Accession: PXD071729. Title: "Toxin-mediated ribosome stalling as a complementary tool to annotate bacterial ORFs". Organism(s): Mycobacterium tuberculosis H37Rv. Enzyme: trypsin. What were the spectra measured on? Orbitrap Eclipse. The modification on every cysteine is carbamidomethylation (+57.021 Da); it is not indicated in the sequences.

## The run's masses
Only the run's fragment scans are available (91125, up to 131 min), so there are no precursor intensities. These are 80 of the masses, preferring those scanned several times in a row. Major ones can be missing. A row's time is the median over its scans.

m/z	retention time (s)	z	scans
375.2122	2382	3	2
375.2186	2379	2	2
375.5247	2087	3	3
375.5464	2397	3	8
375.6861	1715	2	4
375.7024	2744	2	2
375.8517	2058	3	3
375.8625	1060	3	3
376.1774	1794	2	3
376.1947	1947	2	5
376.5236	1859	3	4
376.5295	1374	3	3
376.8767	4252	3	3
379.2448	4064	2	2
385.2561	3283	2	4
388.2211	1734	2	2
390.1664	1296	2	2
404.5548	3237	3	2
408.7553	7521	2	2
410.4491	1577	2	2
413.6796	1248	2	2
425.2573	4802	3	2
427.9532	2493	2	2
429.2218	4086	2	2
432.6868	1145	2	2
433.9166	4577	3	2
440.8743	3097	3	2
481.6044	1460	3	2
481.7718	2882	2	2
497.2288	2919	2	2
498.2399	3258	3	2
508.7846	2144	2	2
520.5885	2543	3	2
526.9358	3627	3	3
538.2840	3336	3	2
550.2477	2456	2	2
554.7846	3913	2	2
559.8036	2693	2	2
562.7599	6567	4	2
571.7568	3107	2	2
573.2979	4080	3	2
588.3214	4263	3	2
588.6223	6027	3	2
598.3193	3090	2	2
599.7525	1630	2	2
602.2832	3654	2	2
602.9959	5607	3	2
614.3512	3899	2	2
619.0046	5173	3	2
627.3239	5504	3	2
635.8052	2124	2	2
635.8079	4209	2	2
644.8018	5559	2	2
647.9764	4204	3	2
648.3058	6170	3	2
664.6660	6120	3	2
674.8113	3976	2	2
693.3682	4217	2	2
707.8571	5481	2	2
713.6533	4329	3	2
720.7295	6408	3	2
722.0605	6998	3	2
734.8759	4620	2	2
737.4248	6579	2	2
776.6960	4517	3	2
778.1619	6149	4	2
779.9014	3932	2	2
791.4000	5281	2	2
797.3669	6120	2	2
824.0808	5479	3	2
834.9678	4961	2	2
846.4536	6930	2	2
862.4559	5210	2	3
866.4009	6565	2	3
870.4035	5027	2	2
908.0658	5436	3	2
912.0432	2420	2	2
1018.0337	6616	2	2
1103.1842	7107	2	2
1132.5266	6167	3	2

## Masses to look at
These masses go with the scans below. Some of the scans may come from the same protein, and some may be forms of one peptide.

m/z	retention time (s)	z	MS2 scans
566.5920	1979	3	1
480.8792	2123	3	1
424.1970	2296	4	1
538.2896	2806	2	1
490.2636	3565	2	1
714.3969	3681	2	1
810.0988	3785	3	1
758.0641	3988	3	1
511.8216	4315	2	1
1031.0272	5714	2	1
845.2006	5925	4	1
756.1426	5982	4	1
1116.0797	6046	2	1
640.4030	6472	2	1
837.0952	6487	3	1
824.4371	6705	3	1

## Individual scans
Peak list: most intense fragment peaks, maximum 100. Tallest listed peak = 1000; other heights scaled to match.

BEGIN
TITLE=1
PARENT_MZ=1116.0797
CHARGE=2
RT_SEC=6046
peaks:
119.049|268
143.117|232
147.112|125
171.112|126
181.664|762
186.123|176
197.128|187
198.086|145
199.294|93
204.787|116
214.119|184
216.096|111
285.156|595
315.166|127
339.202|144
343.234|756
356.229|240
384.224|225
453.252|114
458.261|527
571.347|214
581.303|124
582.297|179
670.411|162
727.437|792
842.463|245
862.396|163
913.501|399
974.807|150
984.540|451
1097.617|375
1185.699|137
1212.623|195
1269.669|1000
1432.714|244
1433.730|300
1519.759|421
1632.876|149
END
Peaks accounted for: a2 143.117, y1 147.112, b2 171.112, NV-28 internal 186.123, PV internal 197.128, NT-18 internal 198.086, NV internal 214.119, NT internal 216.096, b3 285.156, VNT internal 315.166, y3 343.234, a4 356.229, b4 384.224, y4 458.261, y5 571.347, b6-18 581.303, b6-17 582.297, y6 670.411, y7 727.437, y8 842.463, y9 913.501, y10 984.540, y11 1097.617, y13 1269.669, y14 1432.714, y15 1519.759, y16 1632.876
Sequences that fit: {"GLNVNTLSYGDLAADGVIDPVK": "almost certain"}

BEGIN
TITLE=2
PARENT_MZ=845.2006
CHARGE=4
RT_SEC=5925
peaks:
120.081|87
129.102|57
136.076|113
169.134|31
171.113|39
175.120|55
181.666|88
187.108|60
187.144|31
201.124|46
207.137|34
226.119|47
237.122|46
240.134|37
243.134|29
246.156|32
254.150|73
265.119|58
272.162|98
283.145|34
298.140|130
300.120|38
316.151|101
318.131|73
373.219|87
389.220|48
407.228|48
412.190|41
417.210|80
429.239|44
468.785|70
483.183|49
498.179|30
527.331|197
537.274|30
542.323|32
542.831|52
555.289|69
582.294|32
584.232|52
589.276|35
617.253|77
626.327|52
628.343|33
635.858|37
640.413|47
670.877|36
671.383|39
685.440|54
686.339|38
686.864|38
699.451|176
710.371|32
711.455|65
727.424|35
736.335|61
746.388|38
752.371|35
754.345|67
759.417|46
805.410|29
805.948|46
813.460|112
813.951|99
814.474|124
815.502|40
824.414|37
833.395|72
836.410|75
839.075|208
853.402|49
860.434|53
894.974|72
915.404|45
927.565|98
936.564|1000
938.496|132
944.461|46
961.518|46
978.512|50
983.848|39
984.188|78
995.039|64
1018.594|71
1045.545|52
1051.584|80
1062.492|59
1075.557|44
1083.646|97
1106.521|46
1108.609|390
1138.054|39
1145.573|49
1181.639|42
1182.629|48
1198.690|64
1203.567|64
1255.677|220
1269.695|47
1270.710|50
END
Peaks accounted for: imm(Y) 136.076, y1 175.120, b2 187.108, PAG internal 226.119, y7^3+ 272.162, b3-18 298.140, b3 316.151, b4 429.239, y10^2+ 542.323, y13^2+ 670.877, y13^2+ 13C 671.383, y6 699.451, y14^2+ 727.424, y16^2+ 813.460, y7 814.474, y17^2+ 894.974, y8 927.565, y18^2+ 938.496, b10 961.518, y29^3+ 983.848, y29^3+ 13C 984.188, y19^2+ 995.039, y20^2+ 1045.545, b11 1075.557, y10 1083.646, y11-17 1181.639, y11 1198.690, y12 1269.695
Sequences that fit: {"VSELPAGHGLNVNTLSYGDLAADGVIDPVKVTR": "almost certain"}

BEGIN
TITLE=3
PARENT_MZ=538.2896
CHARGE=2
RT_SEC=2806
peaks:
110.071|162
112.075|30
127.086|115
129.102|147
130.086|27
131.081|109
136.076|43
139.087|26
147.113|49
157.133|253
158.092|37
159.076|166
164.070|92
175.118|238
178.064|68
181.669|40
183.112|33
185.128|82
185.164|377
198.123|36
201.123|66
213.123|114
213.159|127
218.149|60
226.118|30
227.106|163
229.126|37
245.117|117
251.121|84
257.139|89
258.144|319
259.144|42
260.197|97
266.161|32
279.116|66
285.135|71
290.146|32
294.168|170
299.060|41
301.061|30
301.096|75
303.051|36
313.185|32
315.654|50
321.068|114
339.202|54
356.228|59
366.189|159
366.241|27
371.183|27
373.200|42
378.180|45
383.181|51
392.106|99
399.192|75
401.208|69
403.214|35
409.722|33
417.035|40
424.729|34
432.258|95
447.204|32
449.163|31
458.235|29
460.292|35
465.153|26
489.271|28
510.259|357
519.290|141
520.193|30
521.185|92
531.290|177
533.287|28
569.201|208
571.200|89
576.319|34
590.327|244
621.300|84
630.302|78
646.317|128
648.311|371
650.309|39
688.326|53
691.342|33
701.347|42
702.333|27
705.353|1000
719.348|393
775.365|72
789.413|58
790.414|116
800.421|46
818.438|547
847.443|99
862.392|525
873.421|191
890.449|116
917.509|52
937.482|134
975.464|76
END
Peaks accounted for: a2 131.081, y1-17 158.092, b2 159.076, y1 175.118, b3 258.144, y8-17^2+ 401.208, y8^2+ 409.722, y4 432.258, y5 519.290, y6 590.327, y7-17 688.326, y7 705.353, y8-18 800.421, y8 818.438, y9 917.509
Sequences that fit: {"SAVLN(deam)ASSVAR": "almost certain"}

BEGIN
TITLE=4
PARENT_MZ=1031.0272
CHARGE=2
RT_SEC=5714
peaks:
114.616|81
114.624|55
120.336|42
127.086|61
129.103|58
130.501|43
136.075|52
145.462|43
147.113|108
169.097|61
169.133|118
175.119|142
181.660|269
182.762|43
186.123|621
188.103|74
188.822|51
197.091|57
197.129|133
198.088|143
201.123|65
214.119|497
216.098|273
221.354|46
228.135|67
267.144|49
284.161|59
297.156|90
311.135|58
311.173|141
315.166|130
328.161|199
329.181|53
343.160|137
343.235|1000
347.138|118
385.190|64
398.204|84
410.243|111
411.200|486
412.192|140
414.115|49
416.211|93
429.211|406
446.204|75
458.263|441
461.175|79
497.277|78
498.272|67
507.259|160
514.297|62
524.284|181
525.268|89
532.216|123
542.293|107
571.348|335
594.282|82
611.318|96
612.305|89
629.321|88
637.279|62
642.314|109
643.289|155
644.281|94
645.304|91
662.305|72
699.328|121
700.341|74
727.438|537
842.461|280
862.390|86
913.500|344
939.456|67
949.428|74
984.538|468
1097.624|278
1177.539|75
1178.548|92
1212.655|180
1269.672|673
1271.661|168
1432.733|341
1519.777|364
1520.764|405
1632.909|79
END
Compared with scan 1, the neutral mass is about 170.11 Da lighter. The peaks in common include scan 1's y7, y8, y9, y10, y11, y13, y14 and y15. Shifted by that mass: scan 1's b4 to 214.119 (b2 here).
Peaks accounted for: y1-18 129.103, imm(Y) 136.075, y1 147.113, PV-28 internal 169.133, a2 186.123, NT-28 internal 188.103, b2-17 197.091, PV internal 197.129, NT-18 internal 198.088, LS internal 201.123, b2 214.119, NT internal 216.098, VNT-18 internal 297.156, b3-17 311.135, NTL-18 internal 311.173, VNT internal 315.166, b3 328.161, NTL internal 329.181, ADGV internal 343.160, y3 343.235, b4-18 411.200, b4 429.211, y4 458.263, a5 514.297, b5-18 524.284, b5-17 525.268, b5 542.293, y5 571.348, b6-18 611.318, b6-17 612.305, b6 629.321, y7 727.438, y8 842.461, y9 913.500, y10 984.538, y11 1097.624, y12 1212.655, y13 1269.672, y14 1432.733, y15 1519.777
Sequences that fit: {"NVNTLSYGDLAADGVIDPVK": "almost certain"}

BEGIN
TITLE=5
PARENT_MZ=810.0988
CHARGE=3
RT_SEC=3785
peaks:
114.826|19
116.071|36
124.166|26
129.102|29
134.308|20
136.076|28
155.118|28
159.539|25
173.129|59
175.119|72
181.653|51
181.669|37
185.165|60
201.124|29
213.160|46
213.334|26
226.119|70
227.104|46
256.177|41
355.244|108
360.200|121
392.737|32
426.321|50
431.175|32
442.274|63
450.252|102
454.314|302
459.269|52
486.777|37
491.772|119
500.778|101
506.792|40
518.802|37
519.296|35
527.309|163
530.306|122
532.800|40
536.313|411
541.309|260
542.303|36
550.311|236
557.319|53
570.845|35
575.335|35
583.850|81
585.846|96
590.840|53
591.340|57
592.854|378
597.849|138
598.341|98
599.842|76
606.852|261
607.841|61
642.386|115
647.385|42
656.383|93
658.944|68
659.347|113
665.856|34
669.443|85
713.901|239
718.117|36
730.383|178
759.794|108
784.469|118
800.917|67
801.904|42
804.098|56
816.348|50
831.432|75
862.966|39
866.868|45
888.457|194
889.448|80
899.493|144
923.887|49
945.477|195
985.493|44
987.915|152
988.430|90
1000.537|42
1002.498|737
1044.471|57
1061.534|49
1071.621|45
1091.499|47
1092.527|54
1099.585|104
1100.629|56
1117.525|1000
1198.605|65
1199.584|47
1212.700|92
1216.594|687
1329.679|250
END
Peaks accounted for: TV-28 internal 173.129, y1 175.119, VI-28 internal 185.165, TV internal 201.124, VI internal 213.160, b2 256.177, b3 355.244, y3 360.200, b7^2+ 392.737, a4 426.321, DDTV internal 431.175, b8^2+ 450.252, b4 454.314, y4 459.269, b9-18^2+ 491.772, b9^2+ 500.778, y5 530.306, b10-18^2+ 541.309, b10^2+ 550.311, b11-18^2+ 597.849, b11-17^2+ 598.341, b11^2+ 606.852, b12-18^2+ 647.385, b12^2+ 656.383, y6 659.347, b6 669.443, b13^2+ 713.901, y7 730.383, b7 784.469, prec-18^3+ 804.098, y8 831.432, y9 888.457, b8 899.493, y10 945.477, b9 1000.537, y11 1002.498, y12 1117.525, b11 1212.700, y13 1216.594, y14 1329.679
Sequences that fit: {"RVVVSKDDTVIVDGGGTAEAVANR": "almost certain"}

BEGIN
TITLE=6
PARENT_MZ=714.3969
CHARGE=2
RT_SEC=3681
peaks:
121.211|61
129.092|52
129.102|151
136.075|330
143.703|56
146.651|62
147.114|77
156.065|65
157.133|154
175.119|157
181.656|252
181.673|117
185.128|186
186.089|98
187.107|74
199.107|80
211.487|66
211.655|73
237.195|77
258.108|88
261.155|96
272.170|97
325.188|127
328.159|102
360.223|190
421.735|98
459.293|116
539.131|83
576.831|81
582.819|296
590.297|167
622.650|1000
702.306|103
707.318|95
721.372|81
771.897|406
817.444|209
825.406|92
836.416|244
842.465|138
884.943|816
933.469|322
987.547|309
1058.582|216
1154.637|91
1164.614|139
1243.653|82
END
Peaks accounted for: y1-18 129.102, y1 147.114, a2 157.133, b2 185.128, y2 261.155, AANA internal 328.159, y3 360.223, y4 459.293, y8 817.444, y10 987.547, y11 1058.582, y13 1243.653
Sequences that fit: {"IAANAGLDGSVVVNK": "almost certain"}

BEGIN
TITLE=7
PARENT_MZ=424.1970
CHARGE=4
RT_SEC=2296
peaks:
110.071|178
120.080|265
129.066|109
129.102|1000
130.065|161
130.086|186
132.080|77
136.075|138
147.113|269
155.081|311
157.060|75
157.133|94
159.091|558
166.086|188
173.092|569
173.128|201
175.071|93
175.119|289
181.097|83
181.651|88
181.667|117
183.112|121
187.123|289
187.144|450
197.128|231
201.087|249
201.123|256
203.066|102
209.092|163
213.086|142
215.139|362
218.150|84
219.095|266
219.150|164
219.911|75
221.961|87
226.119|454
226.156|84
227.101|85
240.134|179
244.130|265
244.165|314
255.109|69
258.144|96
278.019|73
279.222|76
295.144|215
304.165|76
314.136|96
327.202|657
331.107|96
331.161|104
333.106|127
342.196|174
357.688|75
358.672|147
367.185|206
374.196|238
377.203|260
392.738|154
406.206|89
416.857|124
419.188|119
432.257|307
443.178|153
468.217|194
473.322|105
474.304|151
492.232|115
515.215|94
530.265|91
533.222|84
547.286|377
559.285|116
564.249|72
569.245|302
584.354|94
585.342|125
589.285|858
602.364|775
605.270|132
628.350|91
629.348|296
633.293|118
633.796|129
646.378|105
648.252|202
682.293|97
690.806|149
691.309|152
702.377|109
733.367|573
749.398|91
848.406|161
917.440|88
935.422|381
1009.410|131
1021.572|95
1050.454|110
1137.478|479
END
Peaks accounted for: y1-18 129.102, y1-17 130.086, y1 147.113, imm(W) 159.091, a2 173.092, b2 201.087, y2-18 258.144, DKS internal 331.161, y5-17^2+ 358.672, y5^2+ 367.185, y3 432.257, y7^2+ 468.217, y4-17 530.265, y4 547.286, y9^2+ 569.245, y10^2+ 633.293, y10^2+ 13C 633.796, y11-17^2+ 682.293, y11^2+ 690.806, y11^2+ 13C 691.309, y5 733.367, y6 848.406, y7 935.422, y8 1050.454, y9 1137.478
Sequences that fit: {"AEIDKSDSDWDREK": "almost certain"}

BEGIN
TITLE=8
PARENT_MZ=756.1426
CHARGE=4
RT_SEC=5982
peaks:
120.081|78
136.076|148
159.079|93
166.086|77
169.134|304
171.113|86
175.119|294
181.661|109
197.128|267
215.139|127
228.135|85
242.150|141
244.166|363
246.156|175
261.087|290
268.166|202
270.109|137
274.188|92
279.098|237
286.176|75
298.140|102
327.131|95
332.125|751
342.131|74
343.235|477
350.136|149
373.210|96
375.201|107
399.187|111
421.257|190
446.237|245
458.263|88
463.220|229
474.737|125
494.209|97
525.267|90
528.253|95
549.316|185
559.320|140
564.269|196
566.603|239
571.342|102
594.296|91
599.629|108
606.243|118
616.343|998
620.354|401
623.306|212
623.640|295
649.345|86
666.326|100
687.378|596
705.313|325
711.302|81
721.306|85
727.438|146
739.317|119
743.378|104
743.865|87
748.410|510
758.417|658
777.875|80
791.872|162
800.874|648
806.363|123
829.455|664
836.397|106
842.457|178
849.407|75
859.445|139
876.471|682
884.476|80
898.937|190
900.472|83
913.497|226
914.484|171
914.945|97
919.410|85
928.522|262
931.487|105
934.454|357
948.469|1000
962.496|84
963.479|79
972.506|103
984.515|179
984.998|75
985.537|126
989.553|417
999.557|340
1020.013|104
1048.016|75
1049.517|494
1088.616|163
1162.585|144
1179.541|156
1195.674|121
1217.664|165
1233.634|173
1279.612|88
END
Against scan 2, this peptide measures about 356.23 Da lighter. Moved by the same mass, divided by the ion's charge: that scan's y8 to 571.342 (y5 here), y11 to 842.457 (y8 here), y14^2+ to 549.316 (y11^2+ here).
Peaks accounted for: imm(Y) 136.076, y5^2+ 286.176, b3-18 298.140, y3 343.235, y4 458.263, y11^2+ 549.316, y5 571.342, y7 727.438, b15-17^2+ 743.378, y8 842.457, y9 913.497
Sequences that fit: {"VSELPAGHGLNVNTLSYGDLAADGVIDPVK": "about even"}

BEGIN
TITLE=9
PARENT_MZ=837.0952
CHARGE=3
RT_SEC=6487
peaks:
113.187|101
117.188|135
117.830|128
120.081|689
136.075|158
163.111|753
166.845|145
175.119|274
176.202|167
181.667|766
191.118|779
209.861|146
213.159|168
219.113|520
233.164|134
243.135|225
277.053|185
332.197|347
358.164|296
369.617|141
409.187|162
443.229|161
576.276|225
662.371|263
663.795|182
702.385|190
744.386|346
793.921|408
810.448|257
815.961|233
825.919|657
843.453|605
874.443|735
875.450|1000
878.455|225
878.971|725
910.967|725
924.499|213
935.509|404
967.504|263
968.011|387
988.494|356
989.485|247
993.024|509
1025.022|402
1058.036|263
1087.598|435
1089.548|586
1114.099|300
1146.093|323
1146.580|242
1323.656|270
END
Peaks accounted for: no ion series assigned
Sequences that fit: unidentified

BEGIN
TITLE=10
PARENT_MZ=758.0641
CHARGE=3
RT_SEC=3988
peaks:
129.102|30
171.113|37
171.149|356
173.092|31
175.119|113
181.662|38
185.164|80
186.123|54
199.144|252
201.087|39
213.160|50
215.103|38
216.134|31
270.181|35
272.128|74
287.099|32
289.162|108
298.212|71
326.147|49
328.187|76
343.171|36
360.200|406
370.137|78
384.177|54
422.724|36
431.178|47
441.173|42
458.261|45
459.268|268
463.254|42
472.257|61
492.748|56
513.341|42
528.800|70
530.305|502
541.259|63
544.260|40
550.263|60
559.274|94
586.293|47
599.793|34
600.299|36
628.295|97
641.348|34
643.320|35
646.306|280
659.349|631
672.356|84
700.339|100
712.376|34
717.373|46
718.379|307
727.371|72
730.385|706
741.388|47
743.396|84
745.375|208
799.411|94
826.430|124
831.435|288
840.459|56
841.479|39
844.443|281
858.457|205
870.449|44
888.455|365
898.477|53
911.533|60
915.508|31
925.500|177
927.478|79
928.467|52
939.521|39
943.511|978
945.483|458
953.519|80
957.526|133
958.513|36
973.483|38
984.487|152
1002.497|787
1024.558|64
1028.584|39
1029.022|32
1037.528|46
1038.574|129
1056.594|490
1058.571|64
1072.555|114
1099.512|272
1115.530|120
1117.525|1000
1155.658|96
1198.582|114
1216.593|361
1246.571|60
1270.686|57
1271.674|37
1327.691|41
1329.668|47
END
Compared with scan 5, this peptide measures about 156.10 Da lighter. Shared peaks include that scan's y7, y8, y9, y10, y11, y12, y13 and y14. Moved by the same mass: that scan's b3 to 199.144 (b2 here), b4 to 298.212 (b3 here), b6 to 513.341 (b5 here), b8 to 743.396 (b7 here), b9 to 844.443 (b8 here).
Peaks accounted for: a2 171.149, TA internal 173.092, y1 175.119, VI-28 internal 185.164, b2 199.144, AE internal 201.087, VI internal 213.160, VD internal 215.103, SK internal 216.134, DGGG internal 287.099, y2 289.162, b3 298.212, IVD internal 328.187, y3-17 343.171, y3 360.200, b8^2+ 422.724, DDTV internal 431.178, y4 459.268, b9-18^2+ 463.254, b9^2+ 472.257, y11-18^2+ 492.748, b5 513.341, b10^2+ 528.800, y5 530.305, y12-18^2+ 550.263, y13-18^2+ 599.793, y13-18^2+ 13C 600.299, y6 659.349, y7-18 712.376, y7 730.385, b7 743.396, b8-18 826.430, y8 831.435, b8 844.443, y9-18 870.449, y9 888.455, b9-18 925.500, b9 943.511, y10 945.483, y11-18 984.487, y11 1002.497, y21-17^2+ 1029.022, y21^2+ 1037.528, b10-18 1038.574, b10 1056.594, y12-18 1099.512, y12 1117.525, b11 1155.658, y13-18 1198.582, y13 1216.593, b12 1270.686, y14 1329.668
Sequences that fit: {"VVVSKDDTVIVDGGGTAEAVANR": "almost certain"}
Probable co-eluting peptide: VAVMGCVVNGPGEAR (2+), giving b2 171.113, b3 270.181, y6 586.293, y7 700.339, y8 799.411, y9 898.477, y11 1115.530, y12 1246.571

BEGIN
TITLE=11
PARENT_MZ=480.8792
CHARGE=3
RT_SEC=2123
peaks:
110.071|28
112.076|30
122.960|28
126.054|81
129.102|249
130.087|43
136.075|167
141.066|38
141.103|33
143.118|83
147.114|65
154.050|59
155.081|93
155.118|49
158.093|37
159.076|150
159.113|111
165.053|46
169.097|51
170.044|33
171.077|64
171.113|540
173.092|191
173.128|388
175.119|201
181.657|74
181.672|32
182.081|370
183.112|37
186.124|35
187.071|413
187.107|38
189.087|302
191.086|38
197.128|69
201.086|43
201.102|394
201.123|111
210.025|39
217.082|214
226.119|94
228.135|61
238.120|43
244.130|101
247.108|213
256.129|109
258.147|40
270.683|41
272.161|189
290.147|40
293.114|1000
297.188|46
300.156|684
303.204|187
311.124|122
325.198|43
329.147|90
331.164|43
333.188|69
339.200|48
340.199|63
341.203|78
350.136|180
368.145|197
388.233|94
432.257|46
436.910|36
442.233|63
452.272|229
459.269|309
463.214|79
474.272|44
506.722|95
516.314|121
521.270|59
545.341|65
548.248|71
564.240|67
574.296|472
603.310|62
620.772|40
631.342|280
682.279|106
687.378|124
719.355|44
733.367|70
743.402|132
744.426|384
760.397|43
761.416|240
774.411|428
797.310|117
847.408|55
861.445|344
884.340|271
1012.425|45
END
Peaks accounted for: y1-17 158.093, a2 173.092, y1 175.119, b2 201.086, y2 290.147, y8^2+ 506.722, y9^2+ 564.240, y10^2+ 620.772, y5 682.279, y6 797.310, y7 884.340, y8 1012.425
Sequences that fit: {"AEIDKSDSDW(kyn)DR": "about even"}

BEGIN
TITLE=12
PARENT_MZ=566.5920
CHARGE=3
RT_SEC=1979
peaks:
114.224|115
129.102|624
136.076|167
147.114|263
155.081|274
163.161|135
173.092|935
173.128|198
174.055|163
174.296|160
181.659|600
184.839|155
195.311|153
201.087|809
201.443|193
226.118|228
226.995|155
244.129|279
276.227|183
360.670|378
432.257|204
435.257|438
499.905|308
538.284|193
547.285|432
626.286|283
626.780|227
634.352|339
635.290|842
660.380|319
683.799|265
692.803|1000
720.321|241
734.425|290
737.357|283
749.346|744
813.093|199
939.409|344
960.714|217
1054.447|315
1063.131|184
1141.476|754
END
Against scan 7, the neutral mass is about 4.00 Da heavier. The peaks in common include that scan's b2, y1, y3 and y4. Moved by the same mass, divided by the ion's charge: that scan's y5 to 737.357, y7 to 939.409, y8 to 1054.447, y9 to 1141.476, y10^2+ to 635.290.
Peaks accounted for: y1-18 129.102, y1 147.114, a2 173.092, b2 201.087, DK internal 244.129, y5-17^2+ 360.670, y3 432.257, y4 547.285, y10-18^2+ 626.286, y10-17^2+ 626.780, y10^2+ 635.290, y11-18^2+ 683.799, y11^2+ 692.803, y5 737.357, y12^2+ 749.346, y7 939.409, y8 1054.447, y9 1141.476
Sequences that fit: {"AEIDKSDSDW(kyn)DREK": "highly likely"}

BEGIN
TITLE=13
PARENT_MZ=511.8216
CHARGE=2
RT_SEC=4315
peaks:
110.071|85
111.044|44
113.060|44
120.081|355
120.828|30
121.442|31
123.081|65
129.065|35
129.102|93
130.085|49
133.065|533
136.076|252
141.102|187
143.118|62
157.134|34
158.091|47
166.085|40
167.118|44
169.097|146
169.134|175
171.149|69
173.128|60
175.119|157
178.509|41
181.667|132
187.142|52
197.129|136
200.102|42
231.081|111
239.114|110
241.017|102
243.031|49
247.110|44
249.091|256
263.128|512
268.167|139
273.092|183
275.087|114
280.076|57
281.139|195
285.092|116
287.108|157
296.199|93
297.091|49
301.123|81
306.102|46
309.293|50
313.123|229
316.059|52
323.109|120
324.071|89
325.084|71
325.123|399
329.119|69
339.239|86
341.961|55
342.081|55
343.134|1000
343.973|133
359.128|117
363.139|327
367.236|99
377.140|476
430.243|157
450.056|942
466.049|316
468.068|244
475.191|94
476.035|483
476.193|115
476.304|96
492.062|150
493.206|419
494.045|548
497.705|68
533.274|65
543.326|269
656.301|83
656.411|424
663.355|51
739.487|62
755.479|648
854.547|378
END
Peaks accounted for: a2 141.102, y1-17 158.091, b2 169.097, y1 175.119, b3 268.167, a4 339.239, b4 367.236, y4 430.243, y9^2+ 476.304, y5 543.326, y6 656.411, y7 755.479, y8 854.547
Sequences that fit: {"APVVLLTGPR": "almost certain"}

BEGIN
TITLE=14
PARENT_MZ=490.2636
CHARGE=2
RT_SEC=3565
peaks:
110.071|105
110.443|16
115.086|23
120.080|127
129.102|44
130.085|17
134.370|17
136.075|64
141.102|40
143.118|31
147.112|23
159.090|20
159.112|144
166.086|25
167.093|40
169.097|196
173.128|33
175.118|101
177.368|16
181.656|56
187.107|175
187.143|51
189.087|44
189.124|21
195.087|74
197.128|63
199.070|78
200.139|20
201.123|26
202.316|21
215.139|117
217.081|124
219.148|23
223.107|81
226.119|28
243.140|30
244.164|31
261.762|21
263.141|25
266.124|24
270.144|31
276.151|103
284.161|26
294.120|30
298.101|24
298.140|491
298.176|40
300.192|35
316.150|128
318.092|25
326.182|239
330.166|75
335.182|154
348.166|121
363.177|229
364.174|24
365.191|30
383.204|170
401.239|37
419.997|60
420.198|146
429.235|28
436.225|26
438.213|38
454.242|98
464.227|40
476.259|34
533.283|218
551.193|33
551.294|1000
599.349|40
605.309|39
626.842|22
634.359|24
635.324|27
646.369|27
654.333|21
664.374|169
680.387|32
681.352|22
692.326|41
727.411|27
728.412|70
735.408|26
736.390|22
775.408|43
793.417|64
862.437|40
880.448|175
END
Relative to scan 2, the neutral mass is about 2398.26 Da lighter. Shared peaks include that scan's b2, b3 and b4.
Peaks accounted for: imm(H) 110.071, a2 159.112, GH-28 internal 167.093, b2-18 169.097, b2 187.107, SE-28 internal 189.087, y2 189.124, GH internal 195.087, SE-18 internal 199.070, SE internal 217.081, PAG internal 226.119, AGH internal 266.124, y6^2+ 276.151, b3-18 298.140, b3 316.150, y3 326.182, SEL internal 330.166, PAGH internal 363.177, y4-18 365.191, y4 383.204, a4 401.239, PAGHG internal 420.198, b4 429.235, y5 454.242, y6 551.294, y7 664.374, y8-18 775.408, y8 793.417, y9-18 862.437, y9 880.448
Sequences that fit: {"VSELPAGHGL": "almost certain"}

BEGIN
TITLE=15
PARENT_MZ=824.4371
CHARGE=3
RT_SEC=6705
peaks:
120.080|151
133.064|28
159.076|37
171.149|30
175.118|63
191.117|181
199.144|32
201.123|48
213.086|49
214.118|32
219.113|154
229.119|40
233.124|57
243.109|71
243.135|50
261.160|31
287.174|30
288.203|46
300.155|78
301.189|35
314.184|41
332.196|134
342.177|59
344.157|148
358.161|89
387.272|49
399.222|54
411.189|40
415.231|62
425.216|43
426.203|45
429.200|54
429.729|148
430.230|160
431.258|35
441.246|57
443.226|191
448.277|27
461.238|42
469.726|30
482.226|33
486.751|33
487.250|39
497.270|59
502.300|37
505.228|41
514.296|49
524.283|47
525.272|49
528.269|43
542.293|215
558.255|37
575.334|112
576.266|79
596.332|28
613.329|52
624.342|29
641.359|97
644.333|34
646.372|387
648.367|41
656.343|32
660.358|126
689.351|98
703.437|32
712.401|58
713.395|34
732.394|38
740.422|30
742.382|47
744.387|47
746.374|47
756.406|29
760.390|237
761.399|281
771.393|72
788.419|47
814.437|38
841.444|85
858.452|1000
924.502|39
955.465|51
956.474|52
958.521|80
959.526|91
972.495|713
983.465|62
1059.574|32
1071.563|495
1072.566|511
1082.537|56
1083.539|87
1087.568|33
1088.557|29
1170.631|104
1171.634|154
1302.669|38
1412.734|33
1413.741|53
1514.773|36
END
Peaks accounted for: imm(F) 120.080, TG internal 159.076, VV-28 internal 171.149, y1 175.118, a2 191.117, VV internal 199.144, VT internal 201.123, PD internal 213.086, VN internal 214.118, b2 219.113, DL internal 229.119, GGQ internal 243.109, LE internal 243.135, FL internal 261.160, y2 288.203, DLA internal 300.155, b3-18 314.184, b3 332.196, GGQV internal 342.177, TGGQ internal 344.157, LED internal 358.161, y3 387.272, DLAV internal 399.222, EDLA internal 429.200, y8^2+ 429.729, y8^2+ 13C 430.230, QVVN internal 441.246, b4-18 443.226, b4 461.238, y9^2+ 486.751, y9^2+ 13C 487.250, FLED internal 505.228, b5-18 558.255, y5 575.334, b5 576.266, y6 646.372, b6 689.351, a7 732.394, b7-18 742.382, b7 760.390, y7 761.399, b8-18 841.444, y8 858.452, y9-17 955.465, y9-17 13C 956.474, b9 958.521, b9 13C 959.526, y9 972.495, b10 1059.574, y10 1071.563, y10 13C 1072.566, y11 1170.631, y14 1412.734, y14 13C 1413.741
Sequences that fit: {"AFLEDLAVVTGGQVVNPDAGMVLR": "almost certain"}

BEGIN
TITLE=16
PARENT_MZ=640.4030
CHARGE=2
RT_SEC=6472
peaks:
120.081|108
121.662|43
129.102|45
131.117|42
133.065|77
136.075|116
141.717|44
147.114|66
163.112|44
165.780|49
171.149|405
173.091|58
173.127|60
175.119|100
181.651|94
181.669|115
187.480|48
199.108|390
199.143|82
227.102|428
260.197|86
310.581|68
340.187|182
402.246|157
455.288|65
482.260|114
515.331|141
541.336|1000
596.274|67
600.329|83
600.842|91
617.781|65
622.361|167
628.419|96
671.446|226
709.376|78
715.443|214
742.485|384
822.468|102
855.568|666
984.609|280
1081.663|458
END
Peaks accounted for: y1-18 129.102, y1 147.114, a2 171.149, PE-28 internal 199.108, b2 199.143, PE internal 227.102, y2 260.197, PEL internal 340.187, PELAA internal 482.260, y10^2+ 541.336, y6 671.446, y7 742.485, y8 855.568, y9 984.609, y10 1081.663
Sequences that fit: {"VVPELAALNLLK": "almost certain"}

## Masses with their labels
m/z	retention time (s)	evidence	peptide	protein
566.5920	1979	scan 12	AEIDKSDSDW(kyn)DREK	groEL1
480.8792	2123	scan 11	AEIDKSDSDW(kyn)DR (only a guess)	groEL1, if the peptide is right
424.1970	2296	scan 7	AEIDKSDSDWDREK	groEL1
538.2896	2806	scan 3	SAVLN(deam)ASSVAR	groEL1
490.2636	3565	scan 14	VSELPAGHGL	groEL1
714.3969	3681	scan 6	IAANAGLDGSVVVNK	groEL1
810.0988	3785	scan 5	RVVVSKDDTVIVDGGGTAEAVANR	groEL1
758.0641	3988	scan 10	VVVSKDDTVIVDGGGTAEAVANR	groEL1
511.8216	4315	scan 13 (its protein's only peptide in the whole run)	APVVLLTGPR	Rv2008c (rests on one peptide)
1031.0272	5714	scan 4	NVNTLSYGDLAADGVIDPVK	groEL1
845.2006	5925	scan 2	VSELPAGHGLNVNTLSYGDLAADGVIDPVKVTR	groEL1
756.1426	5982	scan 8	VSELPAGHGLNVNTLSYGDLAADGVIDPVK (uncertain)	groEL1, if the peptide is right
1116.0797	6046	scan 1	GLNVNTLSYGDLAADGVIDPVK	groEL1
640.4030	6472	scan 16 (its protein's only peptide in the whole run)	VVPELAALNLLK	Probable PhiRv2 prophage protein (P71949) (rests on one peptide)
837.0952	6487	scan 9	unknown	-
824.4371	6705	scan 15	AFLEDLAVVTGGQVVNPDAGMVLR	groEL1

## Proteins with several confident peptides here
- Scans 1, 2, 3, 4, 5, 6, 7, 10, 12, 14 and 15: 10 peptides of Chaperonin GroEL 1 (groEL1, P9WPE9). These scans cover residues 285-308, 320-343, 349-362 and 454-512 of its 539 residues. Scans 8 and 11 may belong here too.